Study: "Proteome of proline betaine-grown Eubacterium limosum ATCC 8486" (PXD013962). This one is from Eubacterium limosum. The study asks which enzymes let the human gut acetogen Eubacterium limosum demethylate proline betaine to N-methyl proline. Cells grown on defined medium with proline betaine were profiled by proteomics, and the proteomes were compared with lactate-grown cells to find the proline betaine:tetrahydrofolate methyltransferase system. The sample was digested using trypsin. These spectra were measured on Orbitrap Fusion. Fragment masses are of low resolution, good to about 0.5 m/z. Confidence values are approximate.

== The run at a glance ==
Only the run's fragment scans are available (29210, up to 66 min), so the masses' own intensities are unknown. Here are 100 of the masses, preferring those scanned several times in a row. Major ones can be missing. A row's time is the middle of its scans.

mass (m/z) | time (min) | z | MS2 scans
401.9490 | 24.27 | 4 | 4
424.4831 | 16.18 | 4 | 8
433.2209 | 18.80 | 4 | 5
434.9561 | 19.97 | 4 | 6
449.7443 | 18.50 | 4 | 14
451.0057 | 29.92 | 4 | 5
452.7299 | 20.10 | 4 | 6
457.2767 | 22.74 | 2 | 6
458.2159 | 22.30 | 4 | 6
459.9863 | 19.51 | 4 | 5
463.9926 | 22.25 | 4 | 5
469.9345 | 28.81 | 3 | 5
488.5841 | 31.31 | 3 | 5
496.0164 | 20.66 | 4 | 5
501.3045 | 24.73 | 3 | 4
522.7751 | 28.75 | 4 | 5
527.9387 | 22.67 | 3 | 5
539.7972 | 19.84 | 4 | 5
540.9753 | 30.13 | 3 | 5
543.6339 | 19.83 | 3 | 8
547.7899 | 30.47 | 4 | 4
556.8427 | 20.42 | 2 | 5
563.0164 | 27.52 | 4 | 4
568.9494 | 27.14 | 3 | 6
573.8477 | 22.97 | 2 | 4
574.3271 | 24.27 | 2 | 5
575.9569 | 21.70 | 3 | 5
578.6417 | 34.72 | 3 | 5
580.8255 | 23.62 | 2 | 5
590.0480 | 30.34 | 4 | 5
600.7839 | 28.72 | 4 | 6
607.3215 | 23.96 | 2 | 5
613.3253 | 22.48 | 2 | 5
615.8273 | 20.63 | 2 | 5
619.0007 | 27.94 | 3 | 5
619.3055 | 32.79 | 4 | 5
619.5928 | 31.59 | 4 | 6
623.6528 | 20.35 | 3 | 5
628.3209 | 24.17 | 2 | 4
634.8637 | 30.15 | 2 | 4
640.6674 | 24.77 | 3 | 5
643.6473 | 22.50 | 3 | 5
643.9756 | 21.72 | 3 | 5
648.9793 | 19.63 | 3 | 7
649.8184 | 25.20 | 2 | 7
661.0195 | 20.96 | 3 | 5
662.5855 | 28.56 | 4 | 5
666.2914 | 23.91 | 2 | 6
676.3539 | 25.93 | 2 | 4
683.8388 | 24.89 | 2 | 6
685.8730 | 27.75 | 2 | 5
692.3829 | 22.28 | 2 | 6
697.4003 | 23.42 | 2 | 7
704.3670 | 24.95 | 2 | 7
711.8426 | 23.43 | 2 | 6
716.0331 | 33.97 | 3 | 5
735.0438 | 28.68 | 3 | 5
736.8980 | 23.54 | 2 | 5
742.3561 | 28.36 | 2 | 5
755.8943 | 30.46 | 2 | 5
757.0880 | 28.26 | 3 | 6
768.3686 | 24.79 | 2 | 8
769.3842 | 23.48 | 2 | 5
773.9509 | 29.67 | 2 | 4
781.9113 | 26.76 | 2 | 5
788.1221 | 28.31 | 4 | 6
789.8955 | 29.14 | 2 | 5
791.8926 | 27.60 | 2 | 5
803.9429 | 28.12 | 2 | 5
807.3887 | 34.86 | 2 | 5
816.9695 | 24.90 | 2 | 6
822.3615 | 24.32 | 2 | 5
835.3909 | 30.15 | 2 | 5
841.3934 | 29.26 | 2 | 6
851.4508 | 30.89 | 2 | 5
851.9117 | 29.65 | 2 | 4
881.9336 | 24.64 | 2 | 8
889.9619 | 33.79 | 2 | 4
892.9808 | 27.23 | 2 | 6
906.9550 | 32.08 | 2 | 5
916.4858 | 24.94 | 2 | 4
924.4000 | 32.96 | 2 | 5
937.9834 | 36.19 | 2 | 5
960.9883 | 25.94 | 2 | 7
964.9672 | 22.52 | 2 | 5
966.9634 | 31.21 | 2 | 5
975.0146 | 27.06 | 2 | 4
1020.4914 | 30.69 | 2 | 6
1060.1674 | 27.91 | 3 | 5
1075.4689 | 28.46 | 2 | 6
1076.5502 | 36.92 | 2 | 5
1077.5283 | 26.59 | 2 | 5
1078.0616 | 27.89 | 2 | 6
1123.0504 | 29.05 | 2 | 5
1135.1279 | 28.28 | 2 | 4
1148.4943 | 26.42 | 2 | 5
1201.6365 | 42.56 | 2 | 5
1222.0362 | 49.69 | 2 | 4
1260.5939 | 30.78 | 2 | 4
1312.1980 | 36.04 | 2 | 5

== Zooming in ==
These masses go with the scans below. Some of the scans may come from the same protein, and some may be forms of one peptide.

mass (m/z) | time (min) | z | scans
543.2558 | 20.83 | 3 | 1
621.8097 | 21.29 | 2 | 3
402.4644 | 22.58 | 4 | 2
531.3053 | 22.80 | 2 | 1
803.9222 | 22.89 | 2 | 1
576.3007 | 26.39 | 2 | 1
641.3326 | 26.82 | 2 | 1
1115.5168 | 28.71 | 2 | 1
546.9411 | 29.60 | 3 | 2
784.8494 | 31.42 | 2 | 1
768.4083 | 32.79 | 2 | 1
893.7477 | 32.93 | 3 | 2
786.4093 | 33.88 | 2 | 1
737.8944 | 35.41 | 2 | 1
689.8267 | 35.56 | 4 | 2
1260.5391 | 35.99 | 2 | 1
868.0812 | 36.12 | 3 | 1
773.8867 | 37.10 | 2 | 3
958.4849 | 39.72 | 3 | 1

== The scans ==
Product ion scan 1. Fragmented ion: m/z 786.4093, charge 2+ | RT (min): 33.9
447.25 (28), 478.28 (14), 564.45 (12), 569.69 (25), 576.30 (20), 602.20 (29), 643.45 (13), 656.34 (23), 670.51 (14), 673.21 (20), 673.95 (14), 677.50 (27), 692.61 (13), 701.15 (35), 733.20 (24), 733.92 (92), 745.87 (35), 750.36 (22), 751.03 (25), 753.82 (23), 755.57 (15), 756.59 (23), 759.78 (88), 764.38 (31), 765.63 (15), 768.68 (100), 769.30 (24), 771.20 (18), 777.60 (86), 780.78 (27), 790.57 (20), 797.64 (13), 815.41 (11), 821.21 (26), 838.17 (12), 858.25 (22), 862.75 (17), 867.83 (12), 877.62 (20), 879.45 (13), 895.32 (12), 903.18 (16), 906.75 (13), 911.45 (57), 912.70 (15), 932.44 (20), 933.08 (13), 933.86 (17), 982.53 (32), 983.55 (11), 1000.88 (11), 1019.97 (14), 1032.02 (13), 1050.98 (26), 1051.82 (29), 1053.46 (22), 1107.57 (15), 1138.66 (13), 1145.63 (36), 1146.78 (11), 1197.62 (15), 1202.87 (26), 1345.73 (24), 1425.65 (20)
Identified fragments: [(447.25, "y3"), (576.30, "y4"), (643.45, "b6-18"), (677.50, "y5"), (764.38, "y6"), (777.60, "precursor-18(2+)"), (790.57, "b7-18"), (877.62, "b8-18"), (911.45, "y7"), (982.53, "y8"), (983.55, "y8 isotope"), (1107.57, "b10-18"), (1145.63, "y9"), (1146.78, "y9 isotope"), (1345.73, "y11"), (1425.65, "b12")]
Best candidate: ILTVYAFSTENWK, probability 99%
Protein: Isoprenyl transferase (B2M23_15015, A0AAC9QW86)

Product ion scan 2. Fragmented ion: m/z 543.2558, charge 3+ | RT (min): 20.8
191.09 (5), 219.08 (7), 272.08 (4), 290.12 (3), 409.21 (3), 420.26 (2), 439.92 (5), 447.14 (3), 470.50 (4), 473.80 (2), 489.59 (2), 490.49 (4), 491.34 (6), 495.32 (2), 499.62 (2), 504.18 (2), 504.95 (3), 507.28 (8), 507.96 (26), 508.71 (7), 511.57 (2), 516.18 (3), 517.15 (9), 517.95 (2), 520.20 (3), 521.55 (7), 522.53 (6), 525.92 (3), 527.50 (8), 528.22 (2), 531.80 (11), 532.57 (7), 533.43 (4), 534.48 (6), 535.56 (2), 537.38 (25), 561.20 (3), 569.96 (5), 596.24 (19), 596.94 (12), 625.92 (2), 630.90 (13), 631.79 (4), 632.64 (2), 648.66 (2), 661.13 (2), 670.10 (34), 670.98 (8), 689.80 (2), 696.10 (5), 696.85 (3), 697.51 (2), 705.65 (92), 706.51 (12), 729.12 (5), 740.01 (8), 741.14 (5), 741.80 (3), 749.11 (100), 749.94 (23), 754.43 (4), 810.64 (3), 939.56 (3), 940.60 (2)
Identified fragments: [(290.12, "b3"), (537.38, "precursor-18(3+)"), (596.24, "y11(2+)"), (670.10, "y6"), (670.98, "y6 isotope"), (705.65, "y13(2+)"), (740.01, "y14-18(2+) or y14-17(2+)"), (749.11, "y14(2+)")]
Best candidate: MSAFLAEHAEAHADK, probability 99%
Protein: phosphoglycerate mutase (2,3-diphosphoglycerate-dependent) (B2M23_20565, A0AAC9W572)

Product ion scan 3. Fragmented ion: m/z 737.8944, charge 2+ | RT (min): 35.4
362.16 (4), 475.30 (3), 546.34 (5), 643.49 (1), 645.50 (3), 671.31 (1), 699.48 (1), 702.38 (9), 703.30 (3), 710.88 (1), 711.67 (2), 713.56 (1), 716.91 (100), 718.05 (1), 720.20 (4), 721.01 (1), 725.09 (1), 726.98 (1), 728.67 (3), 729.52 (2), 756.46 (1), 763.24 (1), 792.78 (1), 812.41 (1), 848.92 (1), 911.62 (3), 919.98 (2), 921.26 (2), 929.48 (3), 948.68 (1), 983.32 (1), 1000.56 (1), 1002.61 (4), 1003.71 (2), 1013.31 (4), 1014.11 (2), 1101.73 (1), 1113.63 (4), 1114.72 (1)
Identified fragments: [(362.16, "y3"), (475.30, "y4"), (546.34, "y5"), (645.50, "y6"), (911.62, "b8-18"), (929.48, "b8"), (1000.56, "b9"), (1002.61, "y9"), (1003.71, "y9 isotope"), (1113.63, "b10"), (1114.72, "b10 isotope")]
Best candidate: EMLVDELVALNTK, probability 99%
Protein: phosphoglycerate mutase (2,3-diphosphoglycerate-dependent) (B2M23_20565, A0AAC9W572)

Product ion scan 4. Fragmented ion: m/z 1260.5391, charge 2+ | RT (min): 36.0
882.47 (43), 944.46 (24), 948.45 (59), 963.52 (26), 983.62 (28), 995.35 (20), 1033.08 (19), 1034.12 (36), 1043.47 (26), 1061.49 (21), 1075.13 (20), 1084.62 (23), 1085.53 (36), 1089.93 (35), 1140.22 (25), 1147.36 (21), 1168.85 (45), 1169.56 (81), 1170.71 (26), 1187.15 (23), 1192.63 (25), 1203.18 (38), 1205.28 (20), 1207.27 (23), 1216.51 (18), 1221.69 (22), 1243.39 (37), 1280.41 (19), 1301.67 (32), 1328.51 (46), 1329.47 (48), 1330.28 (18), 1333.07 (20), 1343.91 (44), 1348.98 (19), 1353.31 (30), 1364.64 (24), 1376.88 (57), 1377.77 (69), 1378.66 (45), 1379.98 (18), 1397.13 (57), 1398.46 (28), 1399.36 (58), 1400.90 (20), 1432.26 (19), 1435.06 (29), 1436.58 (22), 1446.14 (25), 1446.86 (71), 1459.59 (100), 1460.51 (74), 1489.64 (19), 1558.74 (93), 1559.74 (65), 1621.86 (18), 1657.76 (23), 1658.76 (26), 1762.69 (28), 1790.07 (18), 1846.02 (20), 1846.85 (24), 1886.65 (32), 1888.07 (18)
Identified fragments: [(882.47, "y7"), (944.46, "b11-18"), (983.62, "y8"), (1043.47, "b12-18"), (1061.49, "b12"), (1084.62, "y9"), (1089.93, "y20(2+)"), (1192.63, "b13"), (1328.51, "y11"), (1329.47, "y11 isotope"), (1436.58, "b15"), (1459.59, "y12"), (1460.51, "y12 isotope"), (1558.74, "y13"), (1559.74, "y13 isotope"), (1657.76, "y14"), (1658.76, "y14 isotope"), (1846.02, "y16"), (1846.85, "y16 isotope")]
Best candidate: TGAIMGSGGMVVMDETTC[Carbamidomethyl]MVDMAR, probability 90%
Protein: NADH-quinone oxidoreductase subunit NuoF (PTZ04_05915, A0ABT5ULK6)

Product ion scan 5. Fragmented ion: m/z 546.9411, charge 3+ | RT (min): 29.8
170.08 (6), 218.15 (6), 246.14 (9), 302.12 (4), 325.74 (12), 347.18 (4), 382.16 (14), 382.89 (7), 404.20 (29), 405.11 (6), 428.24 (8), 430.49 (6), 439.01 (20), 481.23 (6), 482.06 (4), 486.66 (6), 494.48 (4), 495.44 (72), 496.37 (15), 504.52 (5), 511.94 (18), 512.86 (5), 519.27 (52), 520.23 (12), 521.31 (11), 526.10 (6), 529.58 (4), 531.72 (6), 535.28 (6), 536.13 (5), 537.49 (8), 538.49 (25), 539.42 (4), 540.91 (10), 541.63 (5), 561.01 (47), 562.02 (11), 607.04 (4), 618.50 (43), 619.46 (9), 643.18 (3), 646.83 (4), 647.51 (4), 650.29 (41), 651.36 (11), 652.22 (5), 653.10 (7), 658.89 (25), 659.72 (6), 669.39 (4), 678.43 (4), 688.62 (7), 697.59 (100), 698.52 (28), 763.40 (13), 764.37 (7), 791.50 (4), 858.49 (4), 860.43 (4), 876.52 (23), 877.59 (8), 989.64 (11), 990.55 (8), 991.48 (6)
Identified fragments: [(218.15, "a2"), (246.14, "b2"), (325.74, "y6(2+)"), (347.18, "y3"), (382.16, "y7(2+) or b7(2+)"), (404.20, "y4"), (405.11, "y4 isotope"), (439.01, "b8(2+) or y8(2+)"), (495.44, "b9(2+)"), (519.27, "y5"), (520.23, "y5 isotope"), (561.01, "b10(2+)"), (618.50, "b11(2+)"), (646.83, "b12(2+)"), (650.29, "y6"), (651.36, "y6 isotope"), (697.59, "y13(2+)"), (763.40, "y7 or b7"), (876.52, "b8 or y8"), (989.64, "b9"), (990.55, "b9 isotope")]
Best candidate: NMPVHIAIIMDGN[Deamidated]GR, probability 95%
Protein: Isoprenyl transferase (B2M23_15015, A0AAC9QW86)

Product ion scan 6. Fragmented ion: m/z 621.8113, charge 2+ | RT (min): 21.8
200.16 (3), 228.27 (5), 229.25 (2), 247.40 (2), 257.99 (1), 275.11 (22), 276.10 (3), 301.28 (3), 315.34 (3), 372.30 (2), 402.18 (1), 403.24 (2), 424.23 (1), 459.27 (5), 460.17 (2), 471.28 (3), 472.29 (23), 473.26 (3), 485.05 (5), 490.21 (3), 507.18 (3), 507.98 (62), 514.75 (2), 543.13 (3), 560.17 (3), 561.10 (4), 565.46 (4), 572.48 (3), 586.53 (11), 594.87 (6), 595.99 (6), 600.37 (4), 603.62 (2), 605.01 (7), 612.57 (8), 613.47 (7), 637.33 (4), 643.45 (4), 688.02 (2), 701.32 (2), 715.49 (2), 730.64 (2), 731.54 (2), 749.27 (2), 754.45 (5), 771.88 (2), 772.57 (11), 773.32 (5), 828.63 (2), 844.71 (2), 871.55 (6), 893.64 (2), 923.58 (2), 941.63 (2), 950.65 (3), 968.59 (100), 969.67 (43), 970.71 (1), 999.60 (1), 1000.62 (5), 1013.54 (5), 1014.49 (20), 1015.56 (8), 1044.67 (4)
Identified fragments: [(275.11, "b2"), (315.34, "y3"), (459.27, "y5"), (460.17, "y5 isotope"), (471.28, "b4"), (572.48, "y6"), (600.37, "b5"), (612.57, "precursor-18(2+)"), (643.45, "y7"), (754.45, "y8-18"), (772.57, "y8"), (950.65, "y10-18"), (968.59, "y10"), (969.67, "y10 isotope")]
Best candidate: NC[Carbamidomethyl]PVEAISGAPK, probability 99%
Protein: NADH-quinone oxidoreductase subunit NuoF (PTZ04_05915, A0ABT5ULK6)

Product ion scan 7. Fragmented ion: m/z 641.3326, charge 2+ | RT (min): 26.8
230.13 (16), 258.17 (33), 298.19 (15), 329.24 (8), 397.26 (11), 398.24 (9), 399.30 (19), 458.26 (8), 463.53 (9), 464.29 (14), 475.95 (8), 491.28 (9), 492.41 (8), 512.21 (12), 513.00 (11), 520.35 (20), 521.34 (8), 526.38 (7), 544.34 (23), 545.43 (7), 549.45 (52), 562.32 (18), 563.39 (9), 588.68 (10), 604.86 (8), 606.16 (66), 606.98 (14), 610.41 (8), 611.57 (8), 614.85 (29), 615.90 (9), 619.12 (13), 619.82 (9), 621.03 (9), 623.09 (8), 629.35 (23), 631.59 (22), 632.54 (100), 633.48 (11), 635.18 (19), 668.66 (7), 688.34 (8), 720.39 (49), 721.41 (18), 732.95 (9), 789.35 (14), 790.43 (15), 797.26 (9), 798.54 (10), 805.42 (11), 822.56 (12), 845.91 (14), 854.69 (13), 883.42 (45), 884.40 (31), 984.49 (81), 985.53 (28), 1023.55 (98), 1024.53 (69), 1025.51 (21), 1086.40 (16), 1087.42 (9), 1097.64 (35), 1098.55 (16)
Identified fragments: [(258.17, "y2-18"), (298.19, "b3"), (399.30, "b4"), (520.35, "y4"), (521.34, "y4 isotope"), (544.34, "b5-18"), (545.43, "b5-18 isotope"), (549.45, "y9(2+)"), (562.32, "b5"), (563.39, "b5 isotope"), (606.16, "y10(2+)"), (632.54, "precursor-18(2+)"), (720.39, "y6"), (721.41, "y6 isotope"), (883.42, "y7"), (884.40, "y7 isotope"), (984.49, "y8"), (985.53, "y8 isotope"), (1097.64, "y9"), (1098.55, "y9 isotope")]
Best candidate: ALITYSIDEEK, probability 99%
Protein: NADH-quinone oxidoreductase subunit NuoF (PTZ04_05915, A0ABT5ULK6)

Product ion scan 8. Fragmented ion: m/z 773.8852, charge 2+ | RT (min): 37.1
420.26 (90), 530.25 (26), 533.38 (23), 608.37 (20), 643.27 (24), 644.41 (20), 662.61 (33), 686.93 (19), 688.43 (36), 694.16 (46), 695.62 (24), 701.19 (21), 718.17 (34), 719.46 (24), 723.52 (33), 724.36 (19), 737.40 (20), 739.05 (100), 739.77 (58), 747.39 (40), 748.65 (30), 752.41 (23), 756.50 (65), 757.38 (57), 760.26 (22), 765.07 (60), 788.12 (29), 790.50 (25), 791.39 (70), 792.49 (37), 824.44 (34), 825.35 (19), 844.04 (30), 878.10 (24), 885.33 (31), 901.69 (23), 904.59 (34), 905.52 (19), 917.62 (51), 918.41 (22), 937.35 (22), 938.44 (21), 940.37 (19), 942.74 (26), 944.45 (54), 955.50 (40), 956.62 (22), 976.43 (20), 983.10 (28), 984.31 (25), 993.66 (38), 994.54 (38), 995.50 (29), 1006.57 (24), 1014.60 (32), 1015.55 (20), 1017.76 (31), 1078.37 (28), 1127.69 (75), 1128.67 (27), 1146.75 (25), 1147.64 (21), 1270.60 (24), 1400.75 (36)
Identified fragments: [(420.26, "y3"), (530.25, "b5"), (533.38, "y4"), (643.27, "b6"), (662.61, "y5"), (756.50, "b7"), (765.07, "precursor-18(2+)"), (791.39, "y6"), (792.49, "y6 isotope"), (904.59, "y7"), (905.52, "y7 isotope"), (1014.60, "b9"), (1015.55, "b9 isotope"), (1017.76, "y8"), (1127.69, "b10"), (1146.75, "y9"), (1147.64, "y9 isotope"), (1400.75, "b12")]
Best candidate: DGDIELLEELC[Carbamidomethyl]LK, probability 99%
Protein: NADH-quinone oxidoreductase subunit NuoF (PTZ04_05915, A0ABT5ULK6)

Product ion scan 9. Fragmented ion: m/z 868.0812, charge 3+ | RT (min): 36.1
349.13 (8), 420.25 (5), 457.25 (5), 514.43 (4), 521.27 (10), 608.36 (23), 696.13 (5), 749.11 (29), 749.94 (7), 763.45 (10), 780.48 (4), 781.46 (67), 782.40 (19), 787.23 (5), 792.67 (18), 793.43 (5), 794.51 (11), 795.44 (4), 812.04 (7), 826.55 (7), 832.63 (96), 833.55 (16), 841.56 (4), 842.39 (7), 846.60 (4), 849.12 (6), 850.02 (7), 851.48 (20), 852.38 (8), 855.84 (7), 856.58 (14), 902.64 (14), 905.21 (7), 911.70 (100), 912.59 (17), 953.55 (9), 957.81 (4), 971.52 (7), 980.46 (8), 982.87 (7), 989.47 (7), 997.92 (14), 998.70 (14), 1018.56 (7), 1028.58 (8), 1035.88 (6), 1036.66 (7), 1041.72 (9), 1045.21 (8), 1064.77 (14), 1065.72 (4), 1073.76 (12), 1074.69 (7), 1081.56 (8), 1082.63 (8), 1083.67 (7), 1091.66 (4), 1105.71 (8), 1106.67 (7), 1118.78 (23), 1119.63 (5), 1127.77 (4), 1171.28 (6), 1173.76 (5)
Identified fragments: [(349.13, "y3"), (420.25, "y4"), (457.25, "b4"), (514.43, "b5"), (521.27, "y5"), (608.36, "y6"), (763.45, "b8-18"), (781.46, "b8"), (782.40, "b8 isotope"), (794.51, "y7"), (795.44, "y7 isotope"), (812.04, "b16(2+)"), (851.48, "y8"), (852.38, "y8 isotope"), (902.64, "y17-18(2+)"), (911.70, "y17(2+)"), (980.46, "y9"), (997.92, "b19(2+)"), (1041.72, "b20(2+)"), (1045.21, "y20(2+)"), (1064.77, "y21-18(2+)"), (1073.76, "y21(2+)"), (1081.56, "y10"), (1091.66, "b11"), (1118.78, "b22-18(2+)"), (1127.77, "b22(2+)"), (1171.28, "b23(2+)")]
Best candidate: LEDVGPGIPNVDLAMTEGWSTASDK, probability 99%
Protein: ATP-binding protein (rsbT, A0A6N3F552)

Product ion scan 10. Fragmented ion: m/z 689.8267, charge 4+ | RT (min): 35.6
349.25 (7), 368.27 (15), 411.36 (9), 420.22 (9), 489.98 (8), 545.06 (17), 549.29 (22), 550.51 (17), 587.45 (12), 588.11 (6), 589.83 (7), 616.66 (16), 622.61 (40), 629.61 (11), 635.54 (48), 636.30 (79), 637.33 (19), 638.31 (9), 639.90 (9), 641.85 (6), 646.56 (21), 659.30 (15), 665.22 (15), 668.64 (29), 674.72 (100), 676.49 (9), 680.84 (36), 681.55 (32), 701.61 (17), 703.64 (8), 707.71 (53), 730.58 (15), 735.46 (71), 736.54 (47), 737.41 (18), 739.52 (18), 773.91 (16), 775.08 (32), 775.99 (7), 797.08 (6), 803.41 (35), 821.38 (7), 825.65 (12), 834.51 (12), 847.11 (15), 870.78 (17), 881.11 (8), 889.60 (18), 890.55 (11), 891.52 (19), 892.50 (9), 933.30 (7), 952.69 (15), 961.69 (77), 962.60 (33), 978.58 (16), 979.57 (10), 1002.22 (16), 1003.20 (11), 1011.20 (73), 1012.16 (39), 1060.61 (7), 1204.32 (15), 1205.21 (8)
Identified fragments: no ion series assigned
Best candidate: not identified

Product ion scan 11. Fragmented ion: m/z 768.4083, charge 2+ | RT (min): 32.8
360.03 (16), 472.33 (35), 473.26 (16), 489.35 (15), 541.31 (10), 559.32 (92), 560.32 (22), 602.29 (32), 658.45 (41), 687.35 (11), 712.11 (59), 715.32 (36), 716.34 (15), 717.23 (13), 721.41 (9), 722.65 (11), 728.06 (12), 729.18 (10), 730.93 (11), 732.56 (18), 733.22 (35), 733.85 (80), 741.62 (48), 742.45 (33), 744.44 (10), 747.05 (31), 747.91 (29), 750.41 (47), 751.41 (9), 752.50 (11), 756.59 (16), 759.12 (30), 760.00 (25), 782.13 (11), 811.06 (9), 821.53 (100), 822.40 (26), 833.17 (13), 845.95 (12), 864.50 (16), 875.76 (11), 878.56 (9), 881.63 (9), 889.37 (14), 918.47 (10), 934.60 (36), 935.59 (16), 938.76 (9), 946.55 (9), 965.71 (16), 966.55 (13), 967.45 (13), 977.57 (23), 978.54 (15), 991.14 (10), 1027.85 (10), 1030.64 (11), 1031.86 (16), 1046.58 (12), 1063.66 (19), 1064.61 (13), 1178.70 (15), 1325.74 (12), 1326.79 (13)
Identified fragments: [(472.33, "y4"), (473.26, "b4"), (559.32, "y5"), (560.32, "y5 isotope"), (602.29, "b5"), (658.45, "y6"), (712.11, "y12(2+)"), (715.32, "b6"), (716.34, "b6 isotope"), (759.12, "precursor-18(2+)"), (821.53, "y7"), (822.40, "y7 isotope"), (878.56, "b7"), (934.60, "y8"), (935.59, "y8 isotope"), (977.57, "b8"), (978.54, "b8 isotope"), (1046.58, "b9-18 or y9-17"), (1063.66, "y9"), (1178.70, "y10"), (1325.74, "y11")]
Best candidate: IPFDEIYVSPISR, probability 99%
Protein: phosphoglycerate mutase (2,3-diphosphoglycerate-dependent) (B2M23_20565, A0AAC9W572)

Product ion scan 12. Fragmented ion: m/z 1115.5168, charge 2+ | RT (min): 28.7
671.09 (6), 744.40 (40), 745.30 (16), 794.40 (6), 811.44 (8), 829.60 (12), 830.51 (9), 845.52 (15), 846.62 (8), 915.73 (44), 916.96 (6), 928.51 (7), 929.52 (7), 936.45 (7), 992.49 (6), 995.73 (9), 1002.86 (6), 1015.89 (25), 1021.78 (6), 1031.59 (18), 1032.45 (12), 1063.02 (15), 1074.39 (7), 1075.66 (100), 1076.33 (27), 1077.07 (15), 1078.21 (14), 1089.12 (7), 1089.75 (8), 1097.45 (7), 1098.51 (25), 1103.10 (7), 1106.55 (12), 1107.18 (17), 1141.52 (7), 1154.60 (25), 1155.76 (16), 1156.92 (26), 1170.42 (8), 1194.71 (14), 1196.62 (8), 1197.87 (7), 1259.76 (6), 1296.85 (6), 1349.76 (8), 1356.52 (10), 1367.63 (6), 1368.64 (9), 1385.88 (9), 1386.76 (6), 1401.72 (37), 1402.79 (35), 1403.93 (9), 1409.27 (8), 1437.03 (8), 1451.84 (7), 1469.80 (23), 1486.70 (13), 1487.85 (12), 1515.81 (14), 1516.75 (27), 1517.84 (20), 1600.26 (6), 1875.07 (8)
Identified fragments: [(744.40, "y6"), (745.30, "y6 isotope"), (811.44, "b8-18"), (829.60, "b8"), (845.52, "y7"), (846.62, "y7 isotope"), (928.51, "y16-18(2+)"), (1031.59, "y8"), (1032.45, "y8 isotope"), (1098.51, "b11"), (1106.55, "precursor-18(2+)"), (1367.63, "b13-18"), (1368.64, "b13-17"), (1401.72, "y12"), (1402.79, "y12 isotope"), (1469.80, "b14-17"), (1486.70, "b14"), (1487.85, "b14 isotope"), (1515.81, "y13")]
Best candidate: VTGVETQNPDGTWTPLDEDR, probability 90%
Protein: Trifunctional nucleotide phosphoesterase protein YfkN (B2M23_00405, A0AAC9QR14)

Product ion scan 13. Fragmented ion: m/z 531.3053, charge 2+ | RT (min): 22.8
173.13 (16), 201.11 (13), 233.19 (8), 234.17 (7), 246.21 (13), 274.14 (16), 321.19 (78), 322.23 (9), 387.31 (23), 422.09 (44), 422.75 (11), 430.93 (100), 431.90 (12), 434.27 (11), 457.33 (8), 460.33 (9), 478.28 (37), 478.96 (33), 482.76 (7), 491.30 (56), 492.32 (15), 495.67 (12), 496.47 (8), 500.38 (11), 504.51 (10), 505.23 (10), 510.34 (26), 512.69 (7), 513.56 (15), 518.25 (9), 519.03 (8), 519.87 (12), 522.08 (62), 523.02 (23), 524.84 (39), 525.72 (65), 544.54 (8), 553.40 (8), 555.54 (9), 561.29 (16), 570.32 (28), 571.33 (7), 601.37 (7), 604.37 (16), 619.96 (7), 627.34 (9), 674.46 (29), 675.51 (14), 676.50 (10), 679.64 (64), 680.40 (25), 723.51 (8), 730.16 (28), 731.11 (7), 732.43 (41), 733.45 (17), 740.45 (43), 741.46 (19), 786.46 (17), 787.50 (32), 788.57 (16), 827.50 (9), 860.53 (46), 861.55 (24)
Identified fragments: [(173.13, "a2"), (201.11, "b2"), (234.17, "y2"), (246.21, "y5(2+)"), (321.19, "y3"), (430.93, "y8(2+)"), (434.27, "y4"), (457.33, "b4"), (491.30, "y5"), (492.32, "y5 isotope"), (522.08, "precursor-18(2+)"), (553.40, "b5-17"), (570.32, "b5"), (571.33, "b5 isotope"), (604.37, "y6"), (627.34, "b6"), (723.51, "b7-17"), (732.43, "y7"), (733.45, "y7 isotope"), (740.45, "b7"), (741.46, "b7 isotope"), (827.50, "b8"), (860.53, "y8"), (861.55, "y8 isotope")]
Best candidate: SLQQLGISSK picked at isotope +1, probability 99%
Protein: ATP-binding protein (rsbT, A0A6N3F552)

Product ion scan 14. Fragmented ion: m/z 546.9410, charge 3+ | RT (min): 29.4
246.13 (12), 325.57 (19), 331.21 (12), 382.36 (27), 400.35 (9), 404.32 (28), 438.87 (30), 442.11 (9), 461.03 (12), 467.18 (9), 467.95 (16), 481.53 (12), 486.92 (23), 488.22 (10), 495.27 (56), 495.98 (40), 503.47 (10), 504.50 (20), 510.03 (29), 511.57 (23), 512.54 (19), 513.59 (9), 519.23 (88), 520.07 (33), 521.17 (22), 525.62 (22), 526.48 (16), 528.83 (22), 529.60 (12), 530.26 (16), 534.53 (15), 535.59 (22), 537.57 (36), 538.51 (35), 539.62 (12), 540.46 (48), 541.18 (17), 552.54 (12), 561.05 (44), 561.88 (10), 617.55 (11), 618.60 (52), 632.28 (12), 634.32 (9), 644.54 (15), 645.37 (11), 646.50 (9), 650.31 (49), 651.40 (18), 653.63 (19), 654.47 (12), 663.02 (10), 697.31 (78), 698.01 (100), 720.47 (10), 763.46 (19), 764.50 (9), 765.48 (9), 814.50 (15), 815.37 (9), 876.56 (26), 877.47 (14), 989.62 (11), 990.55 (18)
The same precursor as scan 5 and at about the same time. The peaks in common include that scan's b9, b9(2+), b10(2+), b11(2+), y4, y5, y6 and y13(2+).
Identified fragments: [(246.13, "b2"), (382.36, "y7(2+) or b7(2+)"), (404.32, "y4"), (438.87, "y8(2+) or b8(2+)"), (495.27, "b9(2+)"), (519.23, "y5"), (520.07, "y5 isotope"), (541.18, "precursor-18(3+)"), (561.05, "b10(2+)"), (618.60, "b11(2+)"), (632.28, "y6-18"), (650.31, "y6"), (651.40, "y6 isotope"), (697.31, "y13(2+)"), (763.46, "b7 or y7"), (876.56, "b8 or y8"), (989.62, "b9")]
Best candidate: NMPVHIAIIMDGN[Deamidated]GR, probability 90%
Protein: Isoprenyl transferase (B2M23_15015, A0AAC9QW86)

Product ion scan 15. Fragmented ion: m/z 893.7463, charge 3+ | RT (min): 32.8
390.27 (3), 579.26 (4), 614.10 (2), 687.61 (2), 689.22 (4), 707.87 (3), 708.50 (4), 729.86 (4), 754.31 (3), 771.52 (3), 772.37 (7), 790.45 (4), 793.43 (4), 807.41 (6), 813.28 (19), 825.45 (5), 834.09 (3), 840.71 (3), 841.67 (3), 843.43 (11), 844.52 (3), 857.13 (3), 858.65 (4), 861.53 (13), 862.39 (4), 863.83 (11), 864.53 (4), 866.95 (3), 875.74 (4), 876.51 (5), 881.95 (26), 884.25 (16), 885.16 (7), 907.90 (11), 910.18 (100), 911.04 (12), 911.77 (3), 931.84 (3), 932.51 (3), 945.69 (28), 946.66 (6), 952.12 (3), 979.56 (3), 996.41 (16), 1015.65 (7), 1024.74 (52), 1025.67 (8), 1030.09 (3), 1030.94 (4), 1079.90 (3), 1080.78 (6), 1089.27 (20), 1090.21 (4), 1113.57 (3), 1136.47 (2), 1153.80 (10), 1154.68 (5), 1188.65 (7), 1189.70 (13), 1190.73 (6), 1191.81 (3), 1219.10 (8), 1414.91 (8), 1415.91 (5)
Identified fragments: [(772.37, "b7-18"), (790.45, "b7"), (813.28, "y22(3+)"), (843.43, "b8-18"), (844.52, "b8-18 isotope"), (861.53, "y15(2+) or b8"), (907.90, "b17-18(2+)"), (910.18, "y16(2+)"), (945.69, "y17(2+)"), (996.41, "y18(2+) or b19(2+)"), (1024.74, "y19(2+)"), (1089.27, "y20(2+)"), (1153.80, "y21(2+)"), (1219.10, "y22(2+)")]
Best candidate: EIMEEGTAPGDVTEEMISAHLYTR, probability 90%
Protein: Isoprenyl transferase (B2M23_15015, A0AAC9QW86)

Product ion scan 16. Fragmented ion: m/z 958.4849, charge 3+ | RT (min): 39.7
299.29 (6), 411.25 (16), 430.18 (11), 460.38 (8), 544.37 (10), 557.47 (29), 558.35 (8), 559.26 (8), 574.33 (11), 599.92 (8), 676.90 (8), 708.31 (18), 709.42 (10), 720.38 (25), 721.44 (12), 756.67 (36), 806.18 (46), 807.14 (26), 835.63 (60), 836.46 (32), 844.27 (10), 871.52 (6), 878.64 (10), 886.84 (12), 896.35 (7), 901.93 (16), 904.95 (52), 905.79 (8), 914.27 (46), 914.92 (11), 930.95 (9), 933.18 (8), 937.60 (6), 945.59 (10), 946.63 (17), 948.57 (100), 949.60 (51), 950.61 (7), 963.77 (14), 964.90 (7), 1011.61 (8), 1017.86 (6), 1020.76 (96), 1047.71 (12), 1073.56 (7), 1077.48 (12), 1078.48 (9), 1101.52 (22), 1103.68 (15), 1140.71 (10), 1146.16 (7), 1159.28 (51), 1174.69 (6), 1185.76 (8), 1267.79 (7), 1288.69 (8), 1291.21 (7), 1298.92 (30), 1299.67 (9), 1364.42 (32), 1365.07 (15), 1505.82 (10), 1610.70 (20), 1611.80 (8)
Identified fragments: [(299.29, "b3"), (430.18, "b4"), (460.38, "y4"), (544.37, "b6"), (557.47, "y5"), (558.35, "y5 isotope"), (599.92, "b13(2+)"), (720.38, "y6"), (721.44, "y6 isotope"), (756.67, "b16(2+)"), (806.18, "b17(2+)"), (835.63, "y7"), (836.46, "y7 isotope"), (886.84, "y16(2+)"), (904.95, "b19-18(2+)"), (914.27, "b19(2+)"), (948.57, "y8"), (949.60, "y8 isotope"), (963.77, "b20(2+)"), (1047.71, "y9"), (1077.48, "b22(2+)"), (1101.52, "b12"), (1159.28, "b23(2+)"), (1298.92, "b26-18(2+)"), (1364.42, "b27(2+)"), (1610.70, "b17"), (1611.80, "b17 isotope")]
Best candidate: AVQMGGPSGGC[Carbamidomethyl]VPAELVDTVIDYPSIIK, probability 90%
Protein: NADH-quinone oxidoreductase subunit NuoF (PTZ04_05915, A0ABT5ULK6)

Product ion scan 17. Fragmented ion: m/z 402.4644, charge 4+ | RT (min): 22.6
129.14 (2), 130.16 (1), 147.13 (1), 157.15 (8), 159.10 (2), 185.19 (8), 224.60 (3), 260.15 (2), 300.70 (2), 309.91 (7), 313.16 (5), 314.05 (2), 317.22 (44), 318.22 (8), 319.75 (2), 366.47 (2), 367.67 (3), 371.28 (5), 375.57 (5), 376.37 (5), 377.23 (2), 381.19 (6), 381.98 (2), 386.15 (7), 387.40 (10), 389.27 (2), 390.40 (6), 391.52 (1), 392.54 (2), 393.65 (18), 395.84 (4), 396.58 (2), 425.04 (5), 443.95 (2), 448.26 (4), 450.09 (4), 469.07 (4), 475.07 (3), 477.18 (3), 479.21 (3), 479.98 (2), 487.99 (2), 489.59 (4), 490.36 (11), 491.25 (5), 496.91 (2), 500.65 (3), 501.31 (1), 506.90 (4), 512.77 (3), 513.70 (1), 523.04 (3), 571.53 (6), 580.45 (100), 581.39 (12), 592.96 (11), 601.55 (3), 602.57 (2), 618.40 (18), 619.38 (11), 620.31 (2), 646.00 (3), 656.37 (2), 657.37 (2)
Identified fragments: [(157.15, "a2"), (185.19, "b2"), (317.22, "y3"), (387.40, "b7(2+) or b11(3+)"), (448.26, "y4"), (580.45, "b11(2+)"), (618.40, "b6-18"), (646.00, "b12(2+)")]
Best candidate: ALHNTVHLASDMGIK, probability 99%
Protein: Isoprenyl transferase (B2M23_15015, A0AAC9QW86)

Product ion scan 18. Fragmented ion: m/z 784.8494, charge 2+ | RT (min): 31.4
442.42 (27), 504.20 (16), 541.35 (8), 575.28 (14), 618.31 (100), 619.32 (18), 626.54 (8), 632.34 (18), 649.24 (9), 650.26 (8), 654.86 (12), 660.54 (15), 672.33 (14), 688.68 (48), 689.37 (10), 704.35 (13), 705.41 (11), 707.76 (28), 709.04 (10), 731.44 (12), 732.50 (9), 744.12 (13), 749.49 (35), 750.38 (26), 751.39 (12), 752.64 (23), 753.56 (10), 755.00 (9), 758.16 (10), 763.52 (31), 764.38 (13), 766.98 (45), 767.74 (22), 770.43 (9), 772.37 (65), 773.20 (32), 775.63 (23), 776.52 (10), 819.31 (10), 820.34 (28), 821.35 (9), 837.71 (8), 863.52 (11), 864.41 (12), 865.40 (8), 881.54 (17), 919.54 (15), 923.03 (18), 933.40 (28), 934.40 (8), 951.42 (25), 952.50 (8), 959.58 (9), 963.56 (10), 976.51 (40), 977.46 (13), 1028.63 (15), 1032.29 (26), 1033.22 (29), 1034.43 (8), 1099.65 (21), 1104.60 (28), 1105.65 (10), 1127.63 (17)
Identified fragments: [(504.20, "b5-18 or y4-17"), (575.28, "b6-18"), (618.31, "y5"), (619.32, "y5 isotope"), (626.54, "y12(2+)"), (632.34, "b7-18"), (654.86, "y13(2+)"), (731.44, "y6"), (820.34, "b9-18"), (821.35, "b9-18 isotope"), (919.54, "y8"), (933.40, "b10-18"), (934.40, "b10-18 isotope"), (951.42, "b10"), (952.50, "b10 isotope"), (976.51, "y9"), (977.46, "y9 isotope"), (1104.60, "y11"), (1105.65, "y11 isotope")]
Best candidate: EMGFGAGMGLPNMEK, probability 99%
Protein: ATP-binding protein (rsbT, A0A6N3F552)

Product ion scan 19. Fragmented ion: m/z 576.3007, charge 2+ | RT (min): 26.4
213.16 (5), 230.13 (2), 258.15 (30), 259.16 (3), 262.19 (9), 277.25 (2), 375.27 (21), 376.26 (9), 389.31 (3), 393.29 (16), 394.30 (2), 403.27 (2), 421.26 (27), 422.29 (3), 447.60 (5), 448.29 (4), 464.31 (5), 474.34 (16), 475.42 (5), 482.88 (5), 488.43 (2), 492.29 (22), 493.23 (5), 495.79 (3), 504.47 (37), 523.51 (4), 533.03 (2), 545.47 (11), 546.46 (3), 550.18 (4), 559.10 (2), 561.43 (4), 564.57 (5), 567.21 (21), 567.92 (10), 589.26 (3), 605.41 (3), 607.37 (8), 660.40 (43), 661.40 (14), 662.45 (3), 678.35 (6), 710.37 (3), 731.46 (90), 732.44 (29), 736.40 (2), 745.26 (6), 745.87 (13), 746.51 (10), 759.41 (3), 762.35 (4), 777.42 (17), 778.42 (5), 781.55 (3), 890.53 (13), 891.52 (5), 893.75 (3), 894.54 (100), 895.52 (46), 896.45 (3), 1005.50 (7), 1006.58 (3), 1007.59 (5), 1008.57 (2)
Identified fragments: [(230.13, "a3"), (258.15, "b3"), (262.19, "y2"), (375.27, "y3"), (393.29, "a4"), (403.27, "b4-18"), (421.26, "b4"), (422.29, "b4 isotope"), (464.31, "a5"), (474.34, "y4"), (475.42, "y4 isotope"), (492.29, "b5"), (493.23, "b5 isotope"), (504.47, "y9(2+)"), (545.47, "y5"), (546.46, "y5 isotope"), (567.21, "precursor-18(2+)"), (589.26, "b6-18"), (607.37, "b6"), (660.40, "y6"), (661.40, "y6 isotope"), (678.35, "b7"), (731.46, "y7"), (732.44, "y7 isotope"), (759.41, "b8-18"), (777.42, "b8"), (778.42, "b8 isotope"), (890.53, "b9"), (891.52, "b9 isotope"), (894.54, "y8"), (895.52, "y8 isotope"), (1005.50, "b10"), (1006.58, "b10 isotope"), (1007.59, "y9"), (1008.57, "y9 isotope")]
Best candidate: SGLYADAVLDK, probability 99%
Protein: Formate/nitrite transporter family protein (PTZ04_13875, A0ABT5UQW3)

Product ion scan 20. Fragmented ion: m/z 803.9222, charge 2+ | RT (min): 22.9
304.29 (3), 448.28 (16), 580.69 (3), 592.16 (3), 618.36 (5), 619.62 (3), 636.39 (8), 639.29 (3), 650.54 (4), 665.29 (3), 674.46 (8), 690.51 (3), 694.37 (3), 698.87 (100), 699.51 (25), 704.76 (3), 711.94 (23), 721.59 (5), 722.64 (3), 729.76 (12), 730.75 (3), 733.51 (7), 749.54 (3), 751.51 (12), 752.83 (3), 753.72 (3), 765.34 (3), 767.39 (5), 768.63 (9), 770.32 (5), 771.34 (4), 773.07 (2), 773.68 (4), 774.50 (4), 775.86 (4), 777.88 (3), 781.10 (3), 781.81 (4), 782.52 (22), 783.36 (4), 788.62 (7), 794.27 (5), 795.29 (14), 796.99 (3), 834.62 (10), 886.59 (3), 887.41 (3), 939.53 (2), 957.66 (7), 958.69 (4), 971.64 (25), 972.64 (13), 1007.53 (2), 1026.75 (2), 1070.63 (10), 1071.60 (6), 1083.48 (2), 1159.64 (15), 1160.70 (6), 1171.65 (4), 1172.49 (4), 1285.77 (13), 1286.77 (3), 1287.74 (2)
Identified fragments: [(304.29, "b3-18"), (448.28, "y4"), (618.36, "b6-18"), (636.39, "b6"), (650.54, "y6"), (674.46, "b13(2+)"), (711.94, "y13(2+)"), (768.63, "y14(2+)"), (795.29, "precursor-18(2+)"), (834.62, "y8"), (886.59, "b8"), (939.53, "b9-18"), (957.66, "b9"), (958.69, "b9 isotope"), (971.64, "y9"), (972.64, "y9 isotope"), (1070.63, "y10"), (1071.60, "y10 isotope"), (1159.64, "b11"), (1160.70, "b11 isotope"), (1171.65, "y11"), (1285.77, "y12"), (1286.77, "y12 isotope")]
Best candidate: ALHNTVHLASDMGIK, probability 99%
Protein: Isoprenyl transferase (B2M23_15015, A0AAC9QW86)

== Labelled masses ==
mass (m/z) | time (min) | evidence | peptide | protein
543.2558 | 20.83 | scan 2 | MSAFLAEHAEAHADK | phosphoglycerate mutase (2,3-diphosphoglycerate-dependent) (A0AAC9W572)
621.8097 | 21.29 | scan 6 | NC[Carbamidomethyl]PVEAISGAPK | NADH-quinone oxidoreductase subunit NuoF (A0ABT5ULK6)
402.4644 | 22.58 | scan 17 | ALHNTVHLASDMGIK | Isoprenyl transferase (A0AAC9QW86)
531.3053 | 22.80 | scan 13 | SLQQLGISSK picked at isotope +1 | rsbT
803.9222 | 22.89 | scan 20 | ALHNTVHLASDMGIK | Isoprenyl transferase (A0AAC9QW86)
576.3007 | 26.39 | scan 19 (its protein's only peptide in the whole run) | SGLYADAVLDK | Formate/nitrite transporter family protein (A0ABT5UQW3) (rests on one peptide)
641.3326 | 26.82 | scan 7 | ALITYSIDEEK | NADH-quinone oxidoreductase subunit NuoF (A0ABT5ULK6)
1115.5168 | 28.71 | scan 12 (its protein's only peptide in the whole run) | VTGVETQNPDGTWTPLDEDR | Trifunctional nucleotide phosphoesterase protein YfkN (A0AAC9QR14) (rests on one peptide)
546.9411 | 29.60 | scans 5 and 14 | NMPVHIAIIMDGN[Deamidated]GR | Isoprenyl transferase (A0AAC9QW86)
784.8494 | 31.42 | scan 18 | EMGFGAGMGLPNMEK | rsbT
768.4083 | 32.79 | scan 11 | IPFDEIYVSPISR | phosphoglycerate mutase (2,3-diphosphoglycerate-dependent) (A0AAC9W572)
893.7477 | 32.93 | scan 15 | EIMEEGTAPGDVTEEMISAHLYTR | Isoprenyl transferase (A0AAC9QW86)
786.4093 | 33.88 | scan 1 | ILTVYAFSTENWK | Isoprenyl transferase (A0AAC9QW86)
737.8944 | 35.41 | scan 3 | EMLVDELVALNTK | phosphoglycerate mutase (2,3-diphosphoglycerate-dependent) (A0AAC9W572)
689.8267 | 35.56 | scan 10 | unknown | -
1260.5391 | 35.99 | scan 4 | TGAIMGSGGMVVMDETTC[Carbamidomethyl]MVDMAR | NADH-quinone oxidoreductase subunit NuoF (A0ABT5ULK6)
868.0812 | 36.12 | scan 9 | LEDVGPGIPNVDLAMTEGWSTASDK | rsbT
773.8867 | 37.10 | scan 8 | DGDIELLEELC[Carbamidomethyl]LK | NADH-quinone oxidoreductase subunit NuoF (A0ABT5ULK6)
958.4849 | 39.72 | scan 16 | AVQMGGPSGGC[Carbamidomethyl]VPAELVDTVIDYPSIIK | NADH-quinone oxidoreductase subunit NuoF (A0ABT5ULK6)

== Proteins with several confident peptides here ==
- Scans 1, 5, 14, 15, 17 and 20: 4 peptides of Isoprenyl transferase (B2M23_15015, A0AAC9QW86). These scans cover residues 12-26, 45-72 and 153-176 of its 238 residues.
- Scans 2, 3 and 11: 3 peptides of phosphoglycerate mutase (2,3-diphosphoglycerate-dependent) (B2M23_20565, A0AAC9W572). These scans cover residues 36-61 and 132-146 of its 209 residues.
- Scans 4, 6, 7, 8 and 16: 5 peptides of NADH-quinone oxidoreductase subunit NuoF (PTZ04_05915, A0ABT5ULK6). These scans cover residues 382-433, 471-483, 527-537 and 547-558 of its 586 residues.
- Scans 9, 13 and 18: 3 peptides of ATP-binding protein (rsbT, A0A6N3F552). These scans cover residues 27-36, 74-98 and 101-115 of its 138 residues.